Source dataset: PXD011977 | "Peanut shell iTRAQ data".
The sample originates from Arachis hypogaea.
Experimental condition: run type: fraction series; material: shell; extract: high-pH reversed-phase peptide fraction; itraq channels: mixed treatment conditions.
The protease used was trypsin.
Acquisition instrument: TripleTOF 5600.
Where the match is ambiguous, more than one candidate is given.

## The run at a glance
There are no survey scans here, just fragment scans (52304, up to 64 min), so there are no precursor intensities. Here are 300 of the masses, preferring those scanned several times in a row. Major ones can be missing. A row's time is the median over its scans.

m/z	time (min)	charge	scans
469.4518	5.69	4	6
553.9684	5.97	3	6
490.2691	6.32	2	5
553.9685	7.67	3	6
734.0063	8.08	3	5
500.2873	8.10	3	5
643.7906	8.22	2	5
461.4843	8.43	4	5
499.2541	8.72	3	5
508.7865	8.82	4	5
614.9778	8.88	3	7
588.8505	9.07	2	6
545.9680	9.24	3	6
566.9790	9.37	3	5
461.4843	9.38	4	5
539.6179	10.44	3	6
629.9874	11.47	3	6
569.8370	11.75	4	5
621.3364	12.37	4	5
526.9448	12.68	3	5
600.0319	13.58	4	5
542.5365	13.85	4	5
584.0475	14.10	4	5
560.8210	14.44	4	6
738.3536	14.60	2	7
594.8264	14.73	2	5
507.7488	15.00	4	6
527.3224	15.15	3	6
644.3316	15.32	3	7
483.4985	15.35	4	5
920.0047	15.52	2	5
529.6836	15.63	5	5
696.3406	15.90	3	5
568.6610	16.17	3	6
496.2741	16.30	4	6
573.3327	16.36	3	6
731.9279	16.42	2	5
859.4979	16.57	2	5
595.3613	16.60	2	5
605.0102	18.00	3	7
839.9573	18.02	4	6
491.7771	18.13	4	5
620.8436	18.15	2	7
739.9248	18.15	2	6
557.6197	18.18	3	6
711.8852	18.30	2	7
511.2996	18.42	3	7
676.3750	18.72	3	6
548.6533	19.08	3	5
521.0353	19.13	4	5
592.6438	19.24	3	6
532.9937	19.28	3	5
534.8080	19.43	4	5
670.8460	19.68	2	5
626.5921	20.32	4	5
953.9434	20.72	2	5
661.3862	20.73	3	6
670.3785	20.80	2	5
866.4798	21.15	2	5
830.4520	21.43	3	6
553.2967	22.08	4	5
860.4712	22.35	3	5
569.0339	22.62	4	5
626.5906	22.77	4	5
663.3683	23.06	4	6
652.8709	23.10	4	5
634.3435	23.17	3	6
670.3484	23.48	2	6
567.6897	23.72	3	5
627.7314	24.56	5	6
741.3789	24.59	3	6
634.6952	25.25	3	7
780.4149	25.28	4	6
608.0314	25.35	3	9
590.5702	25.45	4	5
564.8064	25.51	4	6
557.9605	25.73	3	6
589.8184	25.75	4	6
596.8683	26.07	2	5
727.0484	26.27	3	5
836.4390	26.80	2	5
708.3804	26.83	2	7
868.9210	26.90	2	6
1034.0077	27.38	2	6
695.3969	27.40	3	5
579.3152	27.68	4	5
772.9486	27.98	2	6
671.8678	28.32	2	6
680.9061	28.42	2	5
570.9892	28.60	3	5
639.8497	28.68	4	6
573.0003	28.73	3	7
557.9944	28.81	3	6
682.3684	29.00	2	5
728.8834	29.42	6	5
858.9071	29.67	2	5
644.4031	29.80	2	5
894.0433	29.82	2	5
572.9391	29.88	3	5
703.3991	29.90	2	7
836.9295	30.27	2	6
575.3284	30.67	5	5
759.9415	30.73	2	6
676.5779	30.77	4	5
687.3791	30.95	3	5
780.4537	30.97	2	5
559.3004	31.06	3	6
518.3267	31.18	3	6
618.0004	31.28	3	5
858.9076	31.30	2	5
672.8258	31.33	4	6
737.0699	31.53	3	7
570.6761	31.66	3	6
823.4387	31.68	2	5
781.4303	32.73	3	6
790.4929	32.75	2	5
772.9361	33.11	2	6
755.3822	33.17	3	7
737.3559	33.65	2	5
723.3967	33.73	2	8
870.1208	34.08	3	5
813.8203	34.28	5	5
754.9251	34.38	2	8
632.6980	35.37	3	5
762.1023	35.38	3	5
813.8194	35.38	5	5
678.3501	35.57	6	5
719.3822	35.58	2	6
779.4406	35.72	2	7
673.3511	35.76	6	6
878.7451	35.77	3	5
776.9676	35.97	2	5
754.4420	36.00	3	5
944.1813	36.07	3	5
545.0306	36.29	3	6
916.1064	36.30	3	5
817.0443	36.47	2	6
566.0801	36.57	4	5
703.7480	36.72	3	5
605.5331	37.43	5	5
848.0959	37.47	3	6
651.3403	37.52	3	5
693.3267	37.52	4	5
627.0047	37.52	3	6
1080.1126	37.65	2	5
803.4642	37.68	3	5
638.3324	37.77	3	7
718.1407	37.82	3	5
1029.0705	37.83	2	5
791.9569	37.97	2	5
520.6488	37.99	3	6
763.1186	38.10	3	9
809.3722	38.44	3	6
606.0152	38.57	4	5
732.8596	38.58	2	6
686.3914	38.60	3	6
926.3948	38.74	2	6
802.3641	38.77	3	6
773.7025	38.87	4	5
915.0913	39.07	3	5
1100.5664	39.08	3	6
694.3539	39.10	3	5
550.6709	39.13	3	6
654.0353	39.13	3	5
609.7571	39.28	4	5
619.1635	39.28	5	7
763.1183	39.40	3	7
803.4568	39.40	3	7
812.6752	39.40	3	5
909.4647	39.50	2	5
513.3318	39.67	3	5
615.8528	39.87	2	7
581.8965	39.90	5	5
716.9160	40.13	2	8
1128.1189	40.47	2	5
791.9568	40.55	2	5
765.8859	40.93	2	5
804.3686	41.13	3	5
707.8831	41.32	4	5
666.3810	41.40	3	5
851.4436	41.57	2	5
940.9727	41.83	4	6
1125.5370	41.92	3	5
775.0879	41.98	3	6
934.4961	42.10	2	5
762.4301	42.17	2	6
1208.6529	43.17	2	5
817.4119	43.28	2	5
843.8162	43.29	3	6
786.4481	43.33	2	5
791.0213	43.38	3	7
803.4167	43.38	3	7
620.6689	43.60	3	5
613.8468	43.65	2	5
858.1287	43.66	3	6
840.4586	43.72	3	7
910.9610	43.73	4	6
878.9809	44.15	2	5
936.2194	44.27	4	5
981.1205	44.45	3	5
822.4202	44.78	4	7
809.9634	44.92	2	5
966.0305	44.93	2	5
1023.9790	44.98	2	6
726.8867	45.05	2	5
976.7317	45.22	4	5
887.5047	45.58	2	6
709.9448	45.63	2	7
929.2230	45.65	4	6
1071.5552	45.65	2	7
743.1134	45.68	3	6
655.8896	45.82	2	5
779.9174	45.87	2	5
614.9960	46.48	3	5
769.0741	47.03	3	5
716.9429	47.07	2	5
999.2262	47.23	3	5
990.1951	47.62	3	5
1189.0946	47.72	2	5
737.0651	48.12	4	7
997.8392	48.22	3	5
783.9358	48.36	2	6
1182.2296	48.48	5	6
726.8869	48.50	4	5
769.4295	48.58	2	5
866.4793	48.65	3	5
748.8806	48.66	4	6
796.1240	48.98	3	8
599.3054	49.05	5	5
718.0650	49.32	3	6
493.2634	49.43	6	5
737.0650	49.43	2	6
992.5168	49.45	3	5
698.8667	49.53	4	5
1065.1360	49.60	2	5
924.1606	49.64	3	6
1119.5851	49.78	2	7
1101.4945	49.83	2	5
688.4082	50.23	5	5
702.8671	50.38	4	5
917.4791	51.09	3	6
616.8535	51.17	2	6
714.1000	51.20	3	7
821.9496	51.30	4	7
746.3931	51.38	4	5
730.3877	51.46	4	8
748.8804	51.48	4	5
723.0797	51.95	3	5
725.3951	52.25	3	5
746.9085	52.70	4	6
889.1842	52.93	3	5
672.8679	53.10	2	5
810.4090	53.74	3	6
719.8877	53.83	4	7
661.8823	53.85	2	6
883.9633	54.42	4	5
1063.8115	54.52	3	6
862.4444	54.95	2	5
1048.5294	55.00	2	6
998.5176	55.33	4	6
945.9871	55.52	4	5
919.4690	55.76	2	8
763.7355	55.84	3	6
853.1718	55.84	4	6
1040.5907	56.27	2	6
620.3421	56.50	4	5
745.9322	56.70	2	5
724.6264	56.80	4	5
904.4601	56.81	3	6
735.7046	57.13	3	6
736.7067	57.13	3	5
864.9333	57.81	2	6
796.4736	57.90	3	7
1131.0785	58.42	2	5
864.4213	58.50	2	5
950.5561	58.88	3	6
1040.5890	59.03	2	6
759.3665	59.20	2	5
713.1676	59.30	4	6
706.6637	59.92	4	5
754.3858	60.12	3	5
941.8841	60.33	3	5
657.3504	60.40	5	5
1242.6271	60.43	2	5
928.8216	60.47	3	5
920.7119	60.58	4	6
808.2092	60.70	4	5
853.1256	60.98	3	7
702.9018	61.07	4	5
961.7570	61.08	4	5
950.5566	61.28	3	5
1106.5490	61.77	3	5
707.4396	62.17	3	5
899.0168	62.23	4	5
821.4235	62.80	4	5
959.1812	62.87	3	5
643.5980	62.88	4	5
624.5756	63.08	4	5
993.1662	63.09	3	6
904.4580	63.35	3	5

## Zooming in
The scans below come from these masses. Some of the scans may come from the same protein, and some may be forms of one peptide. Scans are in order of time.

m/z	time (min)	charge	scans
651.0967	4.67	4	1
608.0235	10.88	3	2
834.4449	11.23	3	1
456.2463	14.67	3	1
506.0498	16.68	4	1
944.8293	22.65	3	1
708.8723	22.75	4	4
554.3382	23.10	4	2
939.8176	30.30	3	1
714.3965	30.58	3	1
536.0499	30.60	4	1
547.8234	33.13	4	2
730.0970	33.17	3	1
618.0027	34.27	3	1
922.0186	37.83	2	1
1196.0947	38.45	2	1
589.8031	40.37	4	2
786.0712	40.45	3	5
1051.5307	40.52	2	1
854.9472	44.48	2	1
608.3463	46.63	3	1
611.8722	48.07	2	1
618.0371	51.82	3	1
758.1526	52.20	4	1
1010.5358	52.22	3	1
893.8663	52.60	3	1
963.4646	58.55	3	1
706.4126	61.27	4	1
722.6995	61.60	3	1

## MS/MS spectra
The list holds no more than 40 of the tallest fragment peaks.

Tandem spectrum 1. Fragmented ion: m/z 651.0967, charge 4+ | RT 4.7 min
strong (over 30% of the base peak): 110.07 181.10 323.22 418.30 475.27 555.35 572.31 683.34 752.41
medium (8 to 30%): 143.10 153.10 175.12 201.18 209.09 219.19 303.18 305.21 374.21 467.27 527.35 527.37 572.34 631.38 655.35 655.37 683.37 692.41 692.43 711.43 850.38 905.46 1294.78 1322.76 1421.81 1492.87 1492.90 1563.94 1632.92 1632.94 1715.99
Annotated peaks: no assignments
Rank 1: not identified

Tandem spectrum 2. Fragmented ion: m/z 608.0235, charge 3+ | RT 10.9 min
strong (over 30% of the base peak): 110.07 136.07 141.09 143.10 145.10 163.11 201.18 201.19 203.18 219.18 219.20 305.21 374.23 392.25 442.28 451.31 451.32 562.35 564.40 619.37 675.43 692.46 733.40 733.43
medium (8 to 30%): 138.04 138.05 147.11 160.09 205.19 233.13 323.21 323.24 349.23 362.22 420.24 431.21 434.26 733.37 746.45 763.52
Annotated peaks: y1 +K(itraq8) = 451.32 | y2 +L = 564.40 | y3 +Q = 692.46 | b1 +(itraq8)-S = 392.25 | b3 +LG = 562.35 | b4 +G = 619.37 | b5 +N = 733.40 | y3-17 = 675.43 | whole tag = 305.21
Rank 1: (itraq8)-SLGGNPTQAQLK(itraq8) [99%]

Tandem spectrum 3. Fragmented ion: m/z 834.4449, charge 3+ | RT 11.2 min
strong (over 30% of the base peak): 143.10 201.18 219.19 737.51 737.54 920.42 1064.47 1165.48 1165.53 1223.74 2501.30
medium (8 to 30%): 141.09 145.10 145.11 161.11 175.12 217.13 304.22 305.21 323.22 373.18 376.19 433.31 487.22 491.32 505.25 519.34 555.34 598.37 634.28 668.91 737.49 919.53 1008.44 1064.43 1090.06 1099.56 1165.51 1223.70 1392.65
Annotated peaks: y1 +R = 175.12 | y3 +SN = 376.19 | y4 +E = 505.25 | y5 +E = 634.28 | y8 +GQT = 920.42 | y10 +GS = 1064.47 | y11 +T = 1165.51 | y13 +NI = 1392.65 | b1 +(itraq8)-K(itraq8) = 737.51 | b3^2 +PF = 491.32 | b4^2 +Q = 555.34 | b5 +N = 1223.74 | b6^2 +I = 668.91 | y4-18 = 487.22 | whole tag = 305.21
Rank 1: (itraq8)-K(itraq8)PFQNITGSGQTEESNR [99%]

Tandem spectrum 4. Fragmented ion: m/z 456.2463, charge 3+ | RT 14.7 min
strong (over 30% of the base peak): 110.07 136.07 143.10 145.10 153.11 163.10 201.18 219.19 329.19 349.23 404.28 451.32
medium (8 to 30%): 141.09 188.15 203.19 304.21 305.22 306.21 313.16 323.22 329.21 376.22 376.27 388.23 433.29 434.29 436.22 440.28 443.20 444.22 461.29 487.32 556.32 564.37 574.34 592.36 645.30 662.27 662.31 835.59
Annotated peaks: y3 +GPR = 329.19 | y4 +D = 444.22 | b1 +(itraq8)-V = 404.28 | b3 +TS = 592.36 | b2-18 = 487.32 | b3-18 = 574.34 | a3 = 564.37
Rank 1: (itraq8)-VTSISMDGPR [65%]; else another sequence or form [35%]

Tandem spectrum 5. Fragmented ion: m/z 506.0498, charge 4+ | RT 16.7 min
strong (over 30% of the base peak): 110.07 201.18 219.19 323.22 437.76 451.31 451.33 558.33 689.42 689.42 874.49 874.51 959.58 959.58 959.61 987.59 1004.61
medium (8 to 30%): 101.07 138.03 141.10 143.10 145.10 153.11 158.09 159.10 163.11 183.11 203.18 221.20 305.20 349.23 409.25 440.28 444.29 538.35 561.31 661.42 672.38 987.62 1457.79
Annotated peaks: y1 +K(itraq8) = 451.31 | b3 +(itraq8)-RLD = 689.42 | b4^2 +Q = 409.25 | b5 +G = 874.51 | b5^2 = 437.76 | b6 +I = 987.59 | b7^2 +Q = 558.33 | b9^2 +VE = 672.38 | b10 +N = 1457.79 | a3 = 661.42
Rank 1: (itraq8)-RLDQGIQVENLK(itraq8) [99%]

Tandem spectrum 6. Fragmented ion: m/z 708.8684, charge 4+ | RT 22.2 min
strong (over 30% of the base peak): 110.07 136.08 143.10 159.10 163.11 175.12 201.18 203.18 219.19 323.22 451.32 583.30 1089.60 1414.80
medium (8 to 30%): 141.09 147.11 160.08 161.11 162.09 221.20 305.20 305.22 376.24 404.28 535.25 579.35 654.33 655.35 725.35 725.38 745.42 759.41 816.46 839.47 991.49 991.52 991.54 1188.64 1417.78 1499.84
Annotated peaks: y1 +K(itraq8) = 451.32 | y12^2 = 816.46 | b2 +(itraq8)-YD = 583.30 | b4 +AA = 725.38 | imm Y = 136.08
Rank 1: (itraq8)-YDAAAYNQMILNARPN(deam)GVNK(itraq8) [35%]; else (itraq8)-YDAAAYNQMILNARPNGVN(deam)K(itraq8) [20%]; else (itraq8)-YDAAAYNQMILN(deam)ARPNGVNK(itraq8) [5%]; else another sequence or form [40%]
Too few site-determining ions to place the modification firmly.

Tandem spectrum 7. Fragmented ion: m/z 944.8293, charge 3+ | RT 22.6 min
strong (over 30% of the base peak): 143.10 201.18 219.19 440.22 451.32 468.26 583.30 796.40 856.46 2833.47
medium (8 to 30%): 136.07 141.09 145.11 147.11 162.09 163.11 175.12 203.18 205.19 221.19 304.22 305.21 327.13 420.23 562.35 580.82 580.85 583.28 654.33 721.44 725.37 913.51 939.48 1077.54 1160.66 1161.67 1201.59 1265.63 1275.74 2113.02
Annotated peaks: y1 +K(itraq8) = 451.32 | y4 +GVN = 721.44 | y8 = 1160.66 | y8^2 = 580.82 | b2 +(itraq8)-YD = 583.30 | b3 +A = 654.33 | b4 +A = 725.37 | b5 +A = 796.40 | b8 +YNQ = 1201.59 | imm Y = 136.07 | whole tag = 305.21 | y8+i = 1161.67
Rank 1: (itraq8)-YDAAAYNQMILNARPN(deam)GVNK(itraq8) [80%]; else another sequence or form [20%]

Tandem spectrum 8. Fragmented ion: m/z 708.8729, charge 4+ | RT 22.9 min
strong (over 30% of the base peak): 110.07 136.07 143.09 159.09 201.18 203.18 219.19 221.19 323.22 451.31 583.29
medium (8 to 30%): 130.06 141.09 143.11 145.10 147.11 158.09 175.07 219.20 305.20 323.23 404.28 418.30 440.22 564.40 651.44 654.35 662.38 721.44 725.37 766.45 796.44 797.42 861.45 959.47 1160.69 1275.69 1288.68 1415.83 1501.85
Annotated peaks: y1 +K(itraq8) = 451.31 | y4 +GVN = 721.44 | y8 = 1160.69 | b2 +(itraq8)-YD = 583.29 | b3 +A = 654.35 | b4 +A = 725.37 | b6 +AY = 959.47 | imm Y = 136.07
Rank 1: (itraq8)-YDAAAYNQMILNARPN(deam)GVNK(itraq8) [45%]; else (itraq8)-YDAAAYN(deam)QMILNARPNGVNK(itraq8) [5%]; else (itraq8)-YDAAAYNQMILN(deam)ARPNGVNK(itraq8) [5%]; else another sequence or form [45%]

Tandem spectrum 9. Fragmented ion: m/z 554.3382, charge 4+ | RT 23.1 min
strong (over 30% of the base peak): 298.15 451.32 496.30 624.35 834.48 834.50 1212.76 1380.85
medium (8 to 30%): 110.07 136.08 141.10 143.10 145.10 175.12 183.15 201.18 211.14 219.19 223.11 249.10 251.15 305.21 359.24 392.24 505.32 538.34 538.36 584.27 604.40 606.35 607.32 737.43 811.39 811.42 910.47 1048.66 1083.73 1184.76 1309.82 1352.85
Annotated peaks: y1 +R = 175.12 | y3 +LA = 359.24 | y4 +H = 496.30 | y5 +Q = 624.35 | y6 +I = 737.43 | y7 +P = 834.50 | b1 +(itraq8)-S = 392.24 | b2 +I = 505.32 | b3 +V = 604.40 | b7 = 1083.73 | b8 +E = 1212.76 | b9 +P = 1309.82 | b10 +A = 1380.85 | y5-17 = 607.32 | a8 = 1184.76 | a10 = 1352.85 | int(PL-28) = 183.15 | int(PL) = 211.14 | int(HL) = 251.15 | imm H = 110.07
Rank 1: (itraq8)-SIVLRPLEPAPIQHLAR [99%]

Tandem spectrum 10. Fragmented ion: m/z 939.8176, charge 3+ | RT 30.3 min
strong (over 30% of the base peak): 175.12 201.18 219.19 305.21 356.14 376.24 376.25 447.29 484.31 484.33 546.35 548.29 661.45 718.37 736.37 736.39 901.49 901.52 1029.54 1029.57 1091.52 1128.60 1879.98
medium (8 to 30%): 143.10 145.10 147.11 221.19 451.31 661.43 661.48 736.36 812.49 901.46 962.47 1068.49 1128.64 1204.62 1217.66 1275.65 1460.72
Annotated peaks: y1 +R = 175.12 | y4 +PIV = 484.33 | y8 = 901.49 | y9 +Q = 1029.54 | y10 +V = 1128.60 | b1 +(itraq8)-A = 376.25 | b3 +GD = 548.29 | b5 +ST = 736.37 | b7 +PE = 962.47 | b8 +E = 1091.52 | b9 +L = 1204.62 | b10 +A = 1275.65 | b12 +NA = 1460.72 | b5-18 = 718.37 | int(PEE) = 356.14 | whole tag = 305.21
Rank 1: (itraq8)-AGDSTPEELANATQVQGSC(cam)LPIVR [99%]

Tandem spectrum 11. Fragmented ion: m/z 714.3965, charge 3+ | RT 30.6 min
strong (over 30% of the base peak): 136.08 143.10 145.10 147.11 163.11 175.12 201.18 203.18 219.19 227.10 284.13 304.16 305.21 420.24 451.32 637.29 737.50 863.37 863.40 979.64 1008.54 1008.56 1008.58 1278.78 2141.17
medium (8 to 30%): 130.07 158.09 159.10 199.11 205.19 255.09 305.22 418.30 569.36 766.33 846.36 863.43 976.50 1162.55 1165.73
Annotated peaks: y1 +R = 175.12 | y2 +E = 304.16 | y5 +GFE = 637.29 | y6 +E = 766.33 | y7 +P = 863.40 | y9 +WL = 1162.55 | b1 +(itraq8)-K(itraq8) = 737.50 | b3 +LE = 979.64 | b4 +W = 1165.73 | b5 +L = 1278.78 | y1-17 = 158.09 | y7-17 = 846.36 | precursor = 2141.17
Rank 1: (itraq8)-K(itraq8)LEWLPEGFEER [99%]

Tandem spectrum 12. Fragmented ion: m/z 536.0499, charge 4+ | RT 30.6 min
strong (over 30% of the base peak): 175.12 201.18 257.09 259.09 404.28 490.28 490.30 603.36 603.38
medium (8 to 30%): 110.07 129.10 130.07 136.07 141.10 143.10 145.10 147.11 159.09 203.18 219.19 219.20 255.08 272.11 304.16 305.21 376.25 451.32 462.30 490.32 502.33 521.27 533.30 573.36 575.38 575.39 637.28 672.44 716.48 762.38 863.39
The same neutral mass as scan 11, at another charge and at about the same time. Shared peaks include scan 11's y1, y2, y5 and y7.
Annotated peaks: y1 +R = 175.12 | y2 +E = 304.16 | y5 +GFE = 637.28 | y7 +PE = 863.39 | b3^2 +(itraq8)-K(itraq8)LE = 490.32 | imm W = 159.09 | whole tag = 305.21
Rank 1: (itraq8)-K(itraq8)LEWLPEGFEER [90%]

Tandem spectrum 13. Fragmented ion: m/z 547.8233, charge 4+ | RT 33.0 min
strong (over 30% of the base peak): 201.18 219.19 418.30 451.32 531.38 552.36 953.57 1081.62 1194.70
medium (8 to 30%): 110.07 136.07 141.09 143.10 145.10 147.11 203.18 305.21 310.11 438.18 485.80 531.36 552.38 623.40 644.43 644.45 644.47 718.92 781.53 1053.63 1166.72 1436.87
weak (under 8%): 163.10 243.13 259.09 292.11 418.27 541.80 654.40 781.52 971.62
Annotated peaks: y1 +K(itraq8) = 451.32 | y2 +T = 552.36 | y3 +A = 623.40 | b1 +(itraq8)-L = 418.30 | b2 +L = 531.38 | b3 +I = 644.47 | b4 +H = 781.53 | b6 +GD = 953.57 | b7 +Q = 1081.62 | b8 +I = 1194.70 | b9^2 +L = 654.40 | b10 +E = 1436.87 | b10^2 = 718.92 | a7 = 1053.63 | a8 = 1166.72 | int(HGD) = 310.11 | int(HGDQ) = 438.18 | imm H = 110.07 | whole tag = 305.21
Rank 1: (itraq8)-LLIHGDQILEEATK(itraq8) [99%]

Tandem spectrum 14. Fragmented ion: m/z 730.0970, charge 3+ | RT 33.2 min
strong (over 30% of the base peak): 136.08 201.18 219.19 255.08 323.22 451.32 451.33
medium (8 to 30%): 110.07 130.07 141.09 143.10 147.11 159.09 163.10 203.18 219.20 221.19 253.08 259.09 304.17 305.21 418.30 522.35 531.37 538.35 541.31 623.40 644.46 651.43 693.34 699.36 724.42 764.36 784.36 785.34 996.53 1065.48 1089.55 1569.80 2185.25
The same neutral mass as scan 13, in a different charge state and at about the same time. The peaks in common include scan 13's b1, b2, b3, y1 and y3.
Annotated peaks: y1 +K(itraq8) = 451.32 | y3 +AT = 623.40 | b1 +(itraq8)-L = 418.30 | b2 +L = 531.37 | b3 +I = 644.46 | b7^2 = 541.31 | precursor-17^3 = 724.42 | imm H = 110.07 | whole tag = 305.21
Rank 1: (itraq8)-LLIHGDQILEEATK(itraq8) [90%]

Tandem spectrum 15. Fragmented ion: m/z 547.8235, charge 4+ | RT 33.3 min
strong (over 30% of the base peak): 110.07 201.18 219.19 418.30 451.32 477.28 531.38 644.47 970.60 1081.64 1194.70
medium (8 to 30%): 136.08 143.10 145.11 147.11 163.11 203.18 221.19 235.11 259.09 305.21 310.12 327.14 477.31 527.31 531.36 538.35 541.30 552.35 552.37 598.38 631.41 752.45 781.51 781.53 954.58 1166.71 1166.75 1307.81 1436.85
Same precursor as scan 13 and at about the same time. The peaks in common include scan 13's b1, b2, b3, b4, b7, b8, b10 and y1.
Annotated peaks: y1 +K(itraq8) = 451.32 | y2 +T = 552.37 | y4 +EA = 752.45 | b1 +(itraq8)-L = 418.30 | b2 +L = 531.38 | b3 +I = 644.47 | b4 +H = 781.53 | b6^2 +GD = 477.28 | b7 +Q = 1081.64 | b8 +I = 1194.70 | b9 +L = 1307.81 | b10 +E = 1436.85 | int(EE) = 259.09 | int(HGD) = 310.12 | imm H = 110.07
Rank 1: (itraq8)-LLIHGDQILEEATK(itraq8) [99%]

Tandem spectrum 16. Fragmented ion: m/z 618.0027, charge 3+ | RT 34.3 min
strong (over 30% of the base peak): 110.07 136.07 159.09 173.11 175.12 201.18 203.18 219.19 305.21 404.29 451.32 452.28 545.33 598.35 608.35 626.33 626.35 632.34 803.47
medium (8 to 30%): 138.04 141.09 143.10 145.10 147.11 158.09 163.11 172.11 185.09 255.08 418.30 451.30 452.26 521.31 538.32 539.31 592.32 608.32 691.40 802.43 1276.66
Annotated peaks: y1 +R = 175.12 | y4 +ALW = 545.33 | b1 +(itraq8)-F = 452.28 | b2 +S = 539.31 | b3 +S = 626.35 | y1-17 = 158.09 | b2-18 = 521.31 | a3 = 598.35 | whole tag = 305.21
Rank 1: (itraq8)-FSSPGQAAAVSALWR [90%]

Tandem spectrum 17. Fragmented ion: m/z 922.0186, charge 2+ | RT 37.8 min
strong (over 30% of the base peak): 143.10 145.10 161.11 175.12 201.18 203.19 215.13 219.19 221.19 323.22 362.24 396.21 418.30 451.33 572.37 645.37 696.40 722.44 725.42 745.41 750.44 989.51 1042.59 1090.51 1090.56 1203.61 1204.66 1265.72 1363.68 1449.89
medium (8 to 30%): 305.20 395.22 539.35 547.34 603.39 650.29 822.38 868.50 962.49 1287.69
Annotated peaks: no assignments
Rank 1: unidentified

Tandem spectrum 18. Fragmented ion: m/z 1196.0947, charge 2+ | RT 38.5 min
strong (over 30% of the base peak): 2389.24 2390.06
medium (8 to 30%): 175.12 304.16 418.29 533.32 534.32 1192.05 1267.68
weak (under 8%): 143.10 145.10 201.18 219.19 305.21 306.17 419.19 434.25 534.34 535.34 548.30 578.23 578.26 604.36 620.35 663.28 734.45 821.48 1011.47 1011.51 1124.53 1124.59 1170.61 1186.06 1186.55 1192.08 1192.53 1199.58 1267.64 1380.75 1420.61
Annotated peaks: y1 +R = 175.12 | y3 +ED = 419.19 | y10 = 1170.61 | y11 +P = 1267.68 | y12 +L = 1380.75 | b1 +(itraq8)-E = 434.25 | b2 +N = 548.30 | b7 = 1011.47 | whole tag = 305.21
Rank 1: (itraq8)-ENFGGSDLPPPPVFTLEDR [90%]

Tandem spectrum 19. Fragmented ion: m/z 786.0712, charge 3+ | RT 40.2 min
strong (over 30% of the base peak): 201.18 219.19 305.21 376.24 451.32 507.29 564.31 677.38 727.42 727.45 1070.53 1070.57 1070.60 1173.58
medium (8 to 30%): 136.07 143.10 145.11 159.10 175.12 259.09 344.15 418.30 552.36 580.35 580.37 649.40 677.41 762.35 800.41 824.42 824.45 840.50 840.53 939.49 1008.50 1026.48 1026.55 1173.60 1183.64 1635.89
Annotated peaks: y1 +K(itraq8) = 451.32 | y2 +E = 580.37 | y3 +F = 727.42 | y4 +I = 840.50 | y6 +N(deam)D = 1070.57 | y7 +I = 1183.64 | b1 +(itraq8)-A = 376.24 | b2 +M = 507.29 | b3 +G = 564.31 | b4 +I = 677.41 | b5 +M(ox) = 824.42 | b7 +N(deam)S = 1026.48 | b8 +F = 1173.58 | a4 = 649.40 | whole tag = 305.21
Rank 1: (itraq8)-AMGIM(ox)N(deam)SFIN(deam)DIFEK(itraq8) [95%]

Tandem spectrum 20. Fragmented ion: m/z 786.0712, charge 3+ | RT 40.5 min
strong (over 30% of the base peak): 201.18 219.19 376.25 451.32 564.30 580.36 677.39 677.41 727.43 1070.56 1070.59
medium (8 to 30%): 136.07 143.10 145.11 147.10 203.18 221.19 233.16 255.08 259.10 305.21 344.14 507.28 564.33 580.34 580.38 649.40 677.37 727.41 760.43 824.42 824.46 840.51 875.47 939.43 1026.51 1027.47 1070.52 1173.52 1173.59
The same precursor as scan 19 and at about the same time. Shared peaks include scan 19's b1, b2, b3, b5, y1, y2, y4 and y6.
Annotated peaks: y1 +K(itraq8) = 451.32 | y2 +E = 580.36 | y4 +IF = 840.51 | y6 +N(deam)D = 1070.56 | b1 +(itraq8)-A = 376.25 | b2 +M = 507.28 | b3 +G = 564.30 | b4 +I = 677.39 | b5 +M(ox) = 824.42 | b5-64 = 760.43 | a4 = 649.40 | int(IN(deam)D) = 344.14 | whole tag = 305.21
Rank 1: (itraq8)-AMGIM(ox)N(deam)SFIN(deam)DIFEK(itraq8) [60%]; else (itraq8)-AMGIM(ox)NSFIN(deam)DIFEK(itraq8) as its M+1 isotope [30%]
Either deamidation, or the instrument picked a heavier isotope.

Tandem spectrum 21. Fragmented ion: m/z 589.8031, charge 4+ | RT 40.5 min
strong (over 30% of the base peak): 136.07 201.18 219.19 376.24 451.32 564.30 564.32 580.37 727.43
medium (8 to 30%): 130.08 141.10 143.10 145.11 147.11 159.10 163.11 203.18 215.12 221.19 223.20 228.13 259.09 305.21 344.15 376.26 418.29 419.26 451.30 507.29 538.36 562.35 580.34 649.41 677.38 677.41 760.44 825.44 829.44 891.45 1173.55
The same neutral mass as scan 19, at another charge and at about the same time. The peaks in common include scan 19's b1, b2, b8, y1, y2 and y3.
Annotated peaks: y1 +K(itraq8) = 451.32 | y2 +E = 580.37 | y3 +F = 727.43 | b1 +(itraq8)-A = 376.24 | b2 +M = 507.29 | b4 +GI = 677.38 | b8 = 1173.55 | y2-18 = 562.35 | b5-64 = 760.44 | int(IN(deam)D) = 344.15 | whole tag = 305.21
Rank 1: (itraq8)-AMGIM(ox)N(deam)SFIN(deam)DIFEK(itraq8) [75%]; else (itraq8)-AMGIM(ox)N(deam)SFINDIFEK(itraq8) as its M+1 isotope [15%]
Either deamidation, or the instrument picked a heavier isotope.

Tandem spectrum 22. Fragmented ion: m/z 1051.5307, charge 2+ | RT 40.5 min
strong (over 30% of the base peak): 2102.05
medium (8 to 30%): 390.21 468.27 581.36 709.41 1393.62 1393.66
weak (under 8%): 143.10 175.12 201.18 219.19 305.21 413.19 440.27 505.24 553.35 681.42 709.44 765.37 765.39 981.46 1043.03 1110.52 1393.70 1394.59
Annotated peaks: y1 +R = 175.12 | y3 +SQ = 390.21 | y4 +D = 505.24 | y6 +FI = 765.39 | y8 +SE = 981.46 | y9 +E = 1110.52 | y11 +PW = 1393.62 | b1 +(itraq8)-Y = 468.27 | b2 +I = 581.36 | b3 +Q = 709.41 | a1 = 440.27 | a3 = 681.42 | precursor = 2102.05
Rank 1: (itraq8)-YIQPWESEFIDSQR [99%]

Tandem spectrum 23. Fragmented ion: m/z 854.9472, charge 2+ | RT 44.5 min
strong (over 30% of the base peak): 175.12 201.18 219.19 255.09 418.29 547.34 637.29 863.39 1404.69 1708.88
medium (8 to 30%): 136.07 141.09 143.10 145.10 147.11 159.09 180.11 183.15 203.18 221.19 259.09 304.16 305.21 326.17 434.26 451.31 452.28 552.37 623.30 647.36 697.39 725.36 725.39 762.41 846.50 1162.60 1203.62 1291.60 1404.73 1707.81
Relative to scan 11, the neutral mass is about 432.29 Da lighter. Shared peaks include scan 11's y1, y5 and y7. Shifted by that mass: scan 11's b3 to 547.34 (b2 here), b5 to 846.50 (b4 here).
Annotated peaks: y1 +R = 175.12 | y5 = 637.29 | y7 +PE = 863.39 | y10 +EWL = 1291.60 | b1 +(itraq8)-L = 418.29 | b2 +E = 547.34 | b4 +WL = 846.50 | precursor = 1708.88 | imm W = 159.09 | whole tag = 305.21
Rank 1: (itraq8)-LEWLPEGFEER [99%]

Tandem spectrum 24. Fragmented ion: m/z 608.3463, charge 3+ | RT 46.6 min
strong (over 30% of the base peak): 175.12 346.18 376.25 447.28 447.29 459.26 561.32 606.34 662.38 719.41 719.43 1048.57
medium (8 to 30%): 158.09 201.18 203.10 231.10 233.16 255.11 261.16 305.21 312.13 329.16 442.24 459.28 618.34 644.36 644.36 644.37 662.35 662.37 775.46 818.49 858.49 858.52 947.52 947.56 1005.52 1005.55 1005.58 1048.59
Annotated peaks: y1 +R = 175.12 | y3 +GN = 346.18 | y4 +L = 459.26 | y5 +F = 606.34 | y6 +L = 719.41 | y7 +V = 818.49 | y8 +E = 947.52 | y9 +T = 1048.59 | b1 +(itraq8)-A = 376.25 | b2 +A = 447.29 | b3 +N = 561.32 | b4 +T = 662.38 | b5 +L = 775.46 | b7 +TE = 1005.55 | y1-17 = 158.09 | y3-17 = 329.16 | y4-17 = 442.24 | b4-18 = 644.36 | b6-18 = 858.49 | int(TE-28) = 203.10 | int(TE) = 231.10 | int(LF-28) = 233.16 | int(LF) = 261.16
Rank 1: (itraq8)-AANTLTEVLFLGNR [99%]

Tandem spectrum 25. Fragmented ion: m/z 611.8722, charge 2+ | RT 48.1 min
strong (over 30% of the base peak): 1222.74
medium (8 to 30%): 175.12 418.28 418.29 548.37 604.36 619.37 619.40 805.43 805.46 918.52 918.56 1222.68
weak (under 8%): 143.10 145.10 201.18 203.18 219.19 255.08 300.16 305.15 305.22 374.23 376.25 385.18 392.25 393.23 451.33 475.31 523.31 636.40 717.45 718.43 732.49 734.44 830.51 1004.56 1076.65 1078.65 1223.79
Annotated peaks: y1 +R = 175.12 | y3 +AF = 393.23 | y5 +LL = 619.40 | y7 +AD = 805.46 | b1 +(itraq8)-L = 418.29 | b3 +AD = 604.36 | b4 +L = 717.45 | b5 +L = 830.51 | precursor = 1222.74 | whole tag = 305.22
Rank 1: (itraq8)-LADLLAFR [99%]

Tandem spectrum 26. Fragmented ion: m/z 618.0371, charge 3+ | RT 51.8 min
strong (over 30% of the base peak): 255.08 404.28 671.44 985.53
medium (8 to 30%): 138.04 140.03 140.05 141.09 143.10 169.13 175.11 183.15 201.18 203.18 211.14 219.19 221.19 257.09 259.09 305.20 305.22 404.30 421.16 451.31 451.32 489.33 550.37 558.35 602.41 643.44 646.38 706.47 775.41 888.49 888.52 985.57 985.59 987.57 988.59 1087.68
Annotated peaks: y5 = 646.38 | y6 +E = 775.41 | y7 +I = 888.49 | y8 +P = 985.53 | b1 +(itraq8)-V = 404.28 | b3 +PG = 558.35 | b4 +L = 671.44 | a4 = 643.44
Rank 1: (itraq8)-VPGLPVPIENMILR [99%]

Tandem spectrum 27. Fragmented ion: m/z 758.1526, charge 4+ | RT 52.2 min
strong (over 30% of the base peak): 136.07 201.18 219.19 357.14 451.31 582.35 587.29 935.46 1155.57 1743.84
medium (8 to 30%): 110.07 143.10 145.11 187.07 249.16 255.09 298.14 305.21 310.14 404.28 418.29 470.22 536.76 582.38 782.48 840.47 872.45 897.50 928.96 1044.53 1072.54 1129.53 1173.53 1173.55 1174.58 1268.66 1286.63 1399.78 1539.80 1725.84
Annotated peaks: y1 +K(itraq8) = 451.31 | y2 +M = 582.35 | y4 +SI = 782.48 | y5 +D = 897.50 | b1 +(itraq8)-V = 404.28 | b6 = 935.46 | b7 +H = 1072.54 | b7^2 = 536.76 | b8 +T = 1173.55 | b8^2 = 587.29 | b9 +I = 1286.63 | b14 = 1743.84 | b14^2 = 872.45 | b8-18 = 1155.57 | b9-18 = 1268.66 | b12-18 = 1539.80 | b14-18 = 1725.84 | a7 = 1044.53 | int(GE) = 187.07 | imm H = 110.07 | imm Y = 136.07
Rank 1: (itraq8)-VEESGEHTILGTGELYLDSIMK(itraq8) [90%]

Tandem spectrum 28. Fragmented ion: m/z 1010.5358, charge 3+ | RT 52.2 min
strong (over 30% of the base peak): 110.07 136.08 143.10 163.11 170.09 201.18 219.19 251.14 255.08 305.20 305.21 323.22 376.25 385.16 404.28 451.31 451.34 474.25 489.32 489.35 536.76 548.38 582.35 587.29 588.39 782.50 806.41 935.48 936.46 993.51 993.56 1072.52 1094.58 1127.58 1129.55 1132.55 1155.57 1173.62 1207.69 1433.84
The same neutral mass as scan 27, at another charge and at about the same time. Shared peaks include that scan's b1, b6, b7, b7^2, b8^2, y1 and y2.
Annotated peaks: y1 +K(itraq8) = 451.31 | y2 +M = 582.35 | y7 = 1173.62 | b1 +(itraq8)-V = 404.28 | b5 = 806.41 | b6 +E = 935.48 | b7 +H = 1072.52 | b7^2 = 536.76 | b8^2 +T = 587.29 | y6-17 = 993.56 | b8-18 = 1155.57 | imm H = 110.07 | imm Y = 136.08 | whole tag = 305.21
Rank 1: (itraq8)-VEESGEHTILGTGELYLDSIMK(itraq8) [90%]

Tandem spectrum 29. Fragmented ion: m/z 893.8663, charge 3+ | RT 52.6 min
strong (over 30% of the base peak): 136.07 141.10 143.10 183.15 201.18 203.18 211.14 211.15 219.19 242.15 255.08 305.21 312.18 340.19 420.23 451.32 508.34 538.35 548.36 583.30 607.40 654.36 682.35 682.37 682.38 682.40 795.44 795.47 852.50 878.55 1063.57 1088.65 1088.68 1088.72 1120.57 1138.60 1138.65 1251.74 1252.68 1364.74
Annotated peaks: y1 +K(itraq8) = 451.32 | y2 +G = 508.34 | y3 +V = 607.40 | y6 +ASL = 878.55 | y8 +PI = 1088.68 | b1 +(itraq8)-D = 420.23 | b2 +Y = 583.30 | b3 +V = 682.37 | b4 +L = 795.47 | b8 = 1138.60 | b7-18 = 1063.57 | b8-18 = 1120.57 | imm Y = 136.07
Rank 1: (itraq8)-DYVLGQTGLIQVPIASLVGK(itraq8) [99%]

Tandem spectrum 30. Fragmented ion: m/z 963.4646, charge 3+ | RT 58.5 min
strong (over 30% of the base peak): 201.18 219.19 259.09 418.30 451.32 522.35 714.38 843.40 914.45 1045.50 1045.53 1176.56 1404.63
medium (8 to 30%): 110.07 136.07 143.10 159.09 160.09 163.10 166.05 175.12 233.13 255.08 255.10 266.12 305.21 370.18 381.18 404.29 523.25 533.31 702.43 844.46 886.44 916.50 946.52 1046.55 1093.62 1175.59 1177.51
Annotated peaks: y1 +M(ox) = 166.05 | b3 +(itraq8)-FFD = 714.38 | b5 +EA = 914.45 | b6 +M = 1045.50 | b7 +M = 1176.56 | b9 +VE = 1404.63 | imm H = 110.07 | whole tag = 305.21
Rank 1: (itraq8)-FFDEAMMVELAQQAAVLHQQMM(ox) [50%]; else (itraq8)-FFDEAMMVELAQQAAVLHQQM(ox)M [40%]
Too few site-determining ions to place the modification firmly.

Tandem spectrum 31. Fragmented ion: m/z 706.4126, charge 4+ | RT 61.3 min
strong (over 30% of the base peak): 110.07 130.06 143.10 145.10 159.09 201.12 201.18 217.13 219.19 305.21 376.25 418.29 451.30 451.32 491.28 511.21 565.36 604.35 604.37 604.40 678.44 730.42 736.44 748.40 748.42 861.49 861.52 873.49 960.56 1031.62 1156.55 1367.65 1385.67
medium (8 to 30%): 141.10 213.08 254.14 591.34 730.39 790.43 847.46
Annotated peaks: no assignments
Rank 1: no confident match

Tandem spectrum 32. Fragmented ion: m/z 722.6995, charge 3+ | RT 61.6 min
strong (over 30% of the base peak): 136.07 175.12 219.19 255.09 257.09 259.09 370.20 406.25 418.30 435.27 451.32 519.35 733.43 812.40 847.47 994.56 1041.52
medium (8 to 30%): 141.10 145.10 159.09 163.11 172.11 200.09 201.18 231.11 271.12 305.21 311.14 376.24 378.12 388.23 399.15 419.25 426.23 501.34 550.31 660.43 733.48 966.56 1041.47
Annotated peaks: y1 +R = 175.12 | y3 +IF = 435.27 | y4 +D = 550.31 | y6 +FD = 812.40 | y8 +TQ = 1041.52 | b1 +(itraq8)-T = 406.25 | b2 +I = 519.35 | b4 +VD = 733.43 | b5 +N = 847.47 | b6 +F = 994.56 | b2-18 = 501.34 | a6 = 966.56
Rank 1: (itraq8)-TIVDNFMTQFDDIFR [99%]

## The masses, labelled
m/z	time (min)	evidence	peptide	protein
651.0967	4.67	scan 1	no label	-
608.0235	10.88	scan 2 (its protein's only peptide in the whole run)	(itraq8)-SLGGNPTQAQLK(itraq8)	EF-hand domain-containing protein (A0A444Z8W2) (rests on one peptide)
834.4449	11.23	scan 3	(itraq8)-K(itraq8)PFQNITGSGQTEESNR	Seed biotin-containing protein SBP65 (A0A445BXM6)
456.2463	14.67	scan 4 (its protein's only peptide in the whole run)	(itraq8)-VTSISMDGPR (uncertain)	AT-hook motif nuclear-localized protein (A0A445BRY6), if the peptide is right (rests on one peptide)
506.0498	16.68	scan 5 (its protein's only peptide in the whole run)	(itraq8)-RLDQGIQVENLK(itraq8)	Riboflavin biosynthesis protein PYRD, chloroplastic (A0A444XBP7) (rests on one peptide)
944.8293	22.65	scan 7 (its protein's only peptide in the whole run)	(itraq8)-YDAAAYNQMILNARPN(deam)GVNK(itraq8) (uncertain)	Beta-amylase (A0A445E0P5), if the peptide is right (rests on one peptide)
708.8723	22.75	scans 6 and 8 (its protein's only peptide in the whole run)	(itraq8)-YDAAAYNQMILNARPN(deam)GVNK(itraq8) (only a guess)	Beta-amylase (A0A445E0P5), if the peptide is right (rests on one peptide)
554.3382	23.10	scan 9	(itraq8)-SIVLRPLEPAPIQHLAR	SNU114 homolog (A0A445EN56)
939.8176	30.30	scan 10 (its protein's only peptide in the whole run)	(itraq8)-AGDSTPEELANATQVQGSC(cam)LPIVR	60S ribosomal protein L13 (A0A445B795) (rests on one peptide)
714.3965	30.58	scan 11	(itraq8)-K(itraq8)LEWLPEGFEER	Glycosyltransferase (A0A445DY27)
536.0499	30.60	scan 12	(itraq8)-K(itraq8)LEWLPEGFEER	Glycosyltransferase (A0A445DY27)
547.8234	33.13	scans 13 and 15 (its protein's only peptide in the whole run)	(itraq8)-LLIHGDQILEEATK(itraq8)	Beta-amylase (A0A445E0P5) (rests on one peptide)
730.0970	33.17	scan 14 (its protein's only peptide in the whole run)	(itraq8)-LLIHGDQILEEATK(itraq8)	Beta-amylase (A0A445E0P5) (rests on one peptide)
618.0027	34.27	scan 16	(itraq8)-FSSPGQAAAVSALWR	Nuclear pore complex protein NUP35 (A0A445E5I6)
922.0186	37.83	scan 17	no label	-
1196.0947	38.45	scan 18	(itraq8)-ENFGGSDLPPPPVFTLEDR	Nuclear pore complex protein NUP35 (A0A445E5I6)
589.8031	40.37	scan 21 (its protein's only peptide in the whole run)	(itraq8)-AMGIM(ox)N(deam)SFIN(deam)DIFEK(itraq8) (uncertain)	Histone H2B (A0A445ESG0) (rests on one peptide)
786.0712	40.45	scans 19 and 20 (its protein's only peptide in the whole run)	(itraq8)-AMGIM(ox)N(deam)SFIN(deam)DIFEK(itraq8)	Histone H2B (A0A445ESG0) (rests on one peptide)
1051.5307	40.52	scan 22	(itraq8)-YIQPWESEFIDSQR	MPN domain-containing protein (A0A445CIN5)
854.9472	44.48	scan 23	(itraq8)-LEWLPEGFEER	Glycosyltransferase (A0A445DY27)
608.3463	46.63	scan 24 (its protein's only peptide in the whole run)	(itraq8)-AANTLTEVLFLGNR	Cell wall hydroxyproline-rich glycoprotein (A0A444ZJG6) (rests on one peptide)
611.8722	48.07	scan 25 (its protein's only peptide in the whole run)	(itraq8)-LADLLAFR	Long-chain-fatty-acid--CoA ligase (A0A445CMS1) (rests on one peptide)
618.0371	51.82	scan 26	(itraq8)-VPGLPVPIENMILR	MPN domain-containing protein (A0A445CIN5)
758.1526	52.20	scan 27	(itraq8)-VEESGEHTILGTGELYLDSIMK(itraq8)	SNU114 homolog (A0A445EN56)
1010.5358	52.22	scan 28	(itraq8)-VEESGEHTILGTGELYLDSIMK(itraq8)	SNU114 homolog (A0A445EN56)
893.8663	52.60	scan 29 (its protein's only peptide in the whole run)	(itraq8)-DYVLGQTGLIQVPIASLVGK(itraq8)	protein-disulfide reductase (A0A445BRH3) (rests on one peptide)
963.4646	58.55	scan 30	(itraq8)-FFDEAMMVELAQQAAVLHQQMM(ox) (site uncertain)	SNU114 homolog (A0A445EN56)
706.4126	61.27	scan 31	no label	-
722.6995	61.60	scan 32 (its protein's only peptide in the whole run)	(itraq8)-TIVDNFMTQFDDIFR	Uncharacterized protein (A0A444YHT1) (rests on one peptide)

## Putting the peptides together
- Scans 9, 27, 28 and 30: 3 peptides of SNU114 homolog (Ahy_A01g001309, A0A445EN56). These scans cover residues 645-666, 939-955 and 976-997 of its 997 residues.
- Scans 11, 12 and 23: 2 peptides of Glycosyltransferase (Ahy_A03g014487, A0A445DY27). These scans cover residues 325-336 of its 479 residues.
- Scans 16 and 18: 2 peptides of Nuclear pore complex protein NUP35 (Ahy_A02g004963, A0A445E5I6). These scans cover residues 32-65 of its 331 residues.
- Scans 22 and 26: 2 peptides of MPN domain-containing protein (Ahy_A07g037399, A0A445CIN5). These scans cover residues 745-758 and 1389-1402 of its 2346 residues.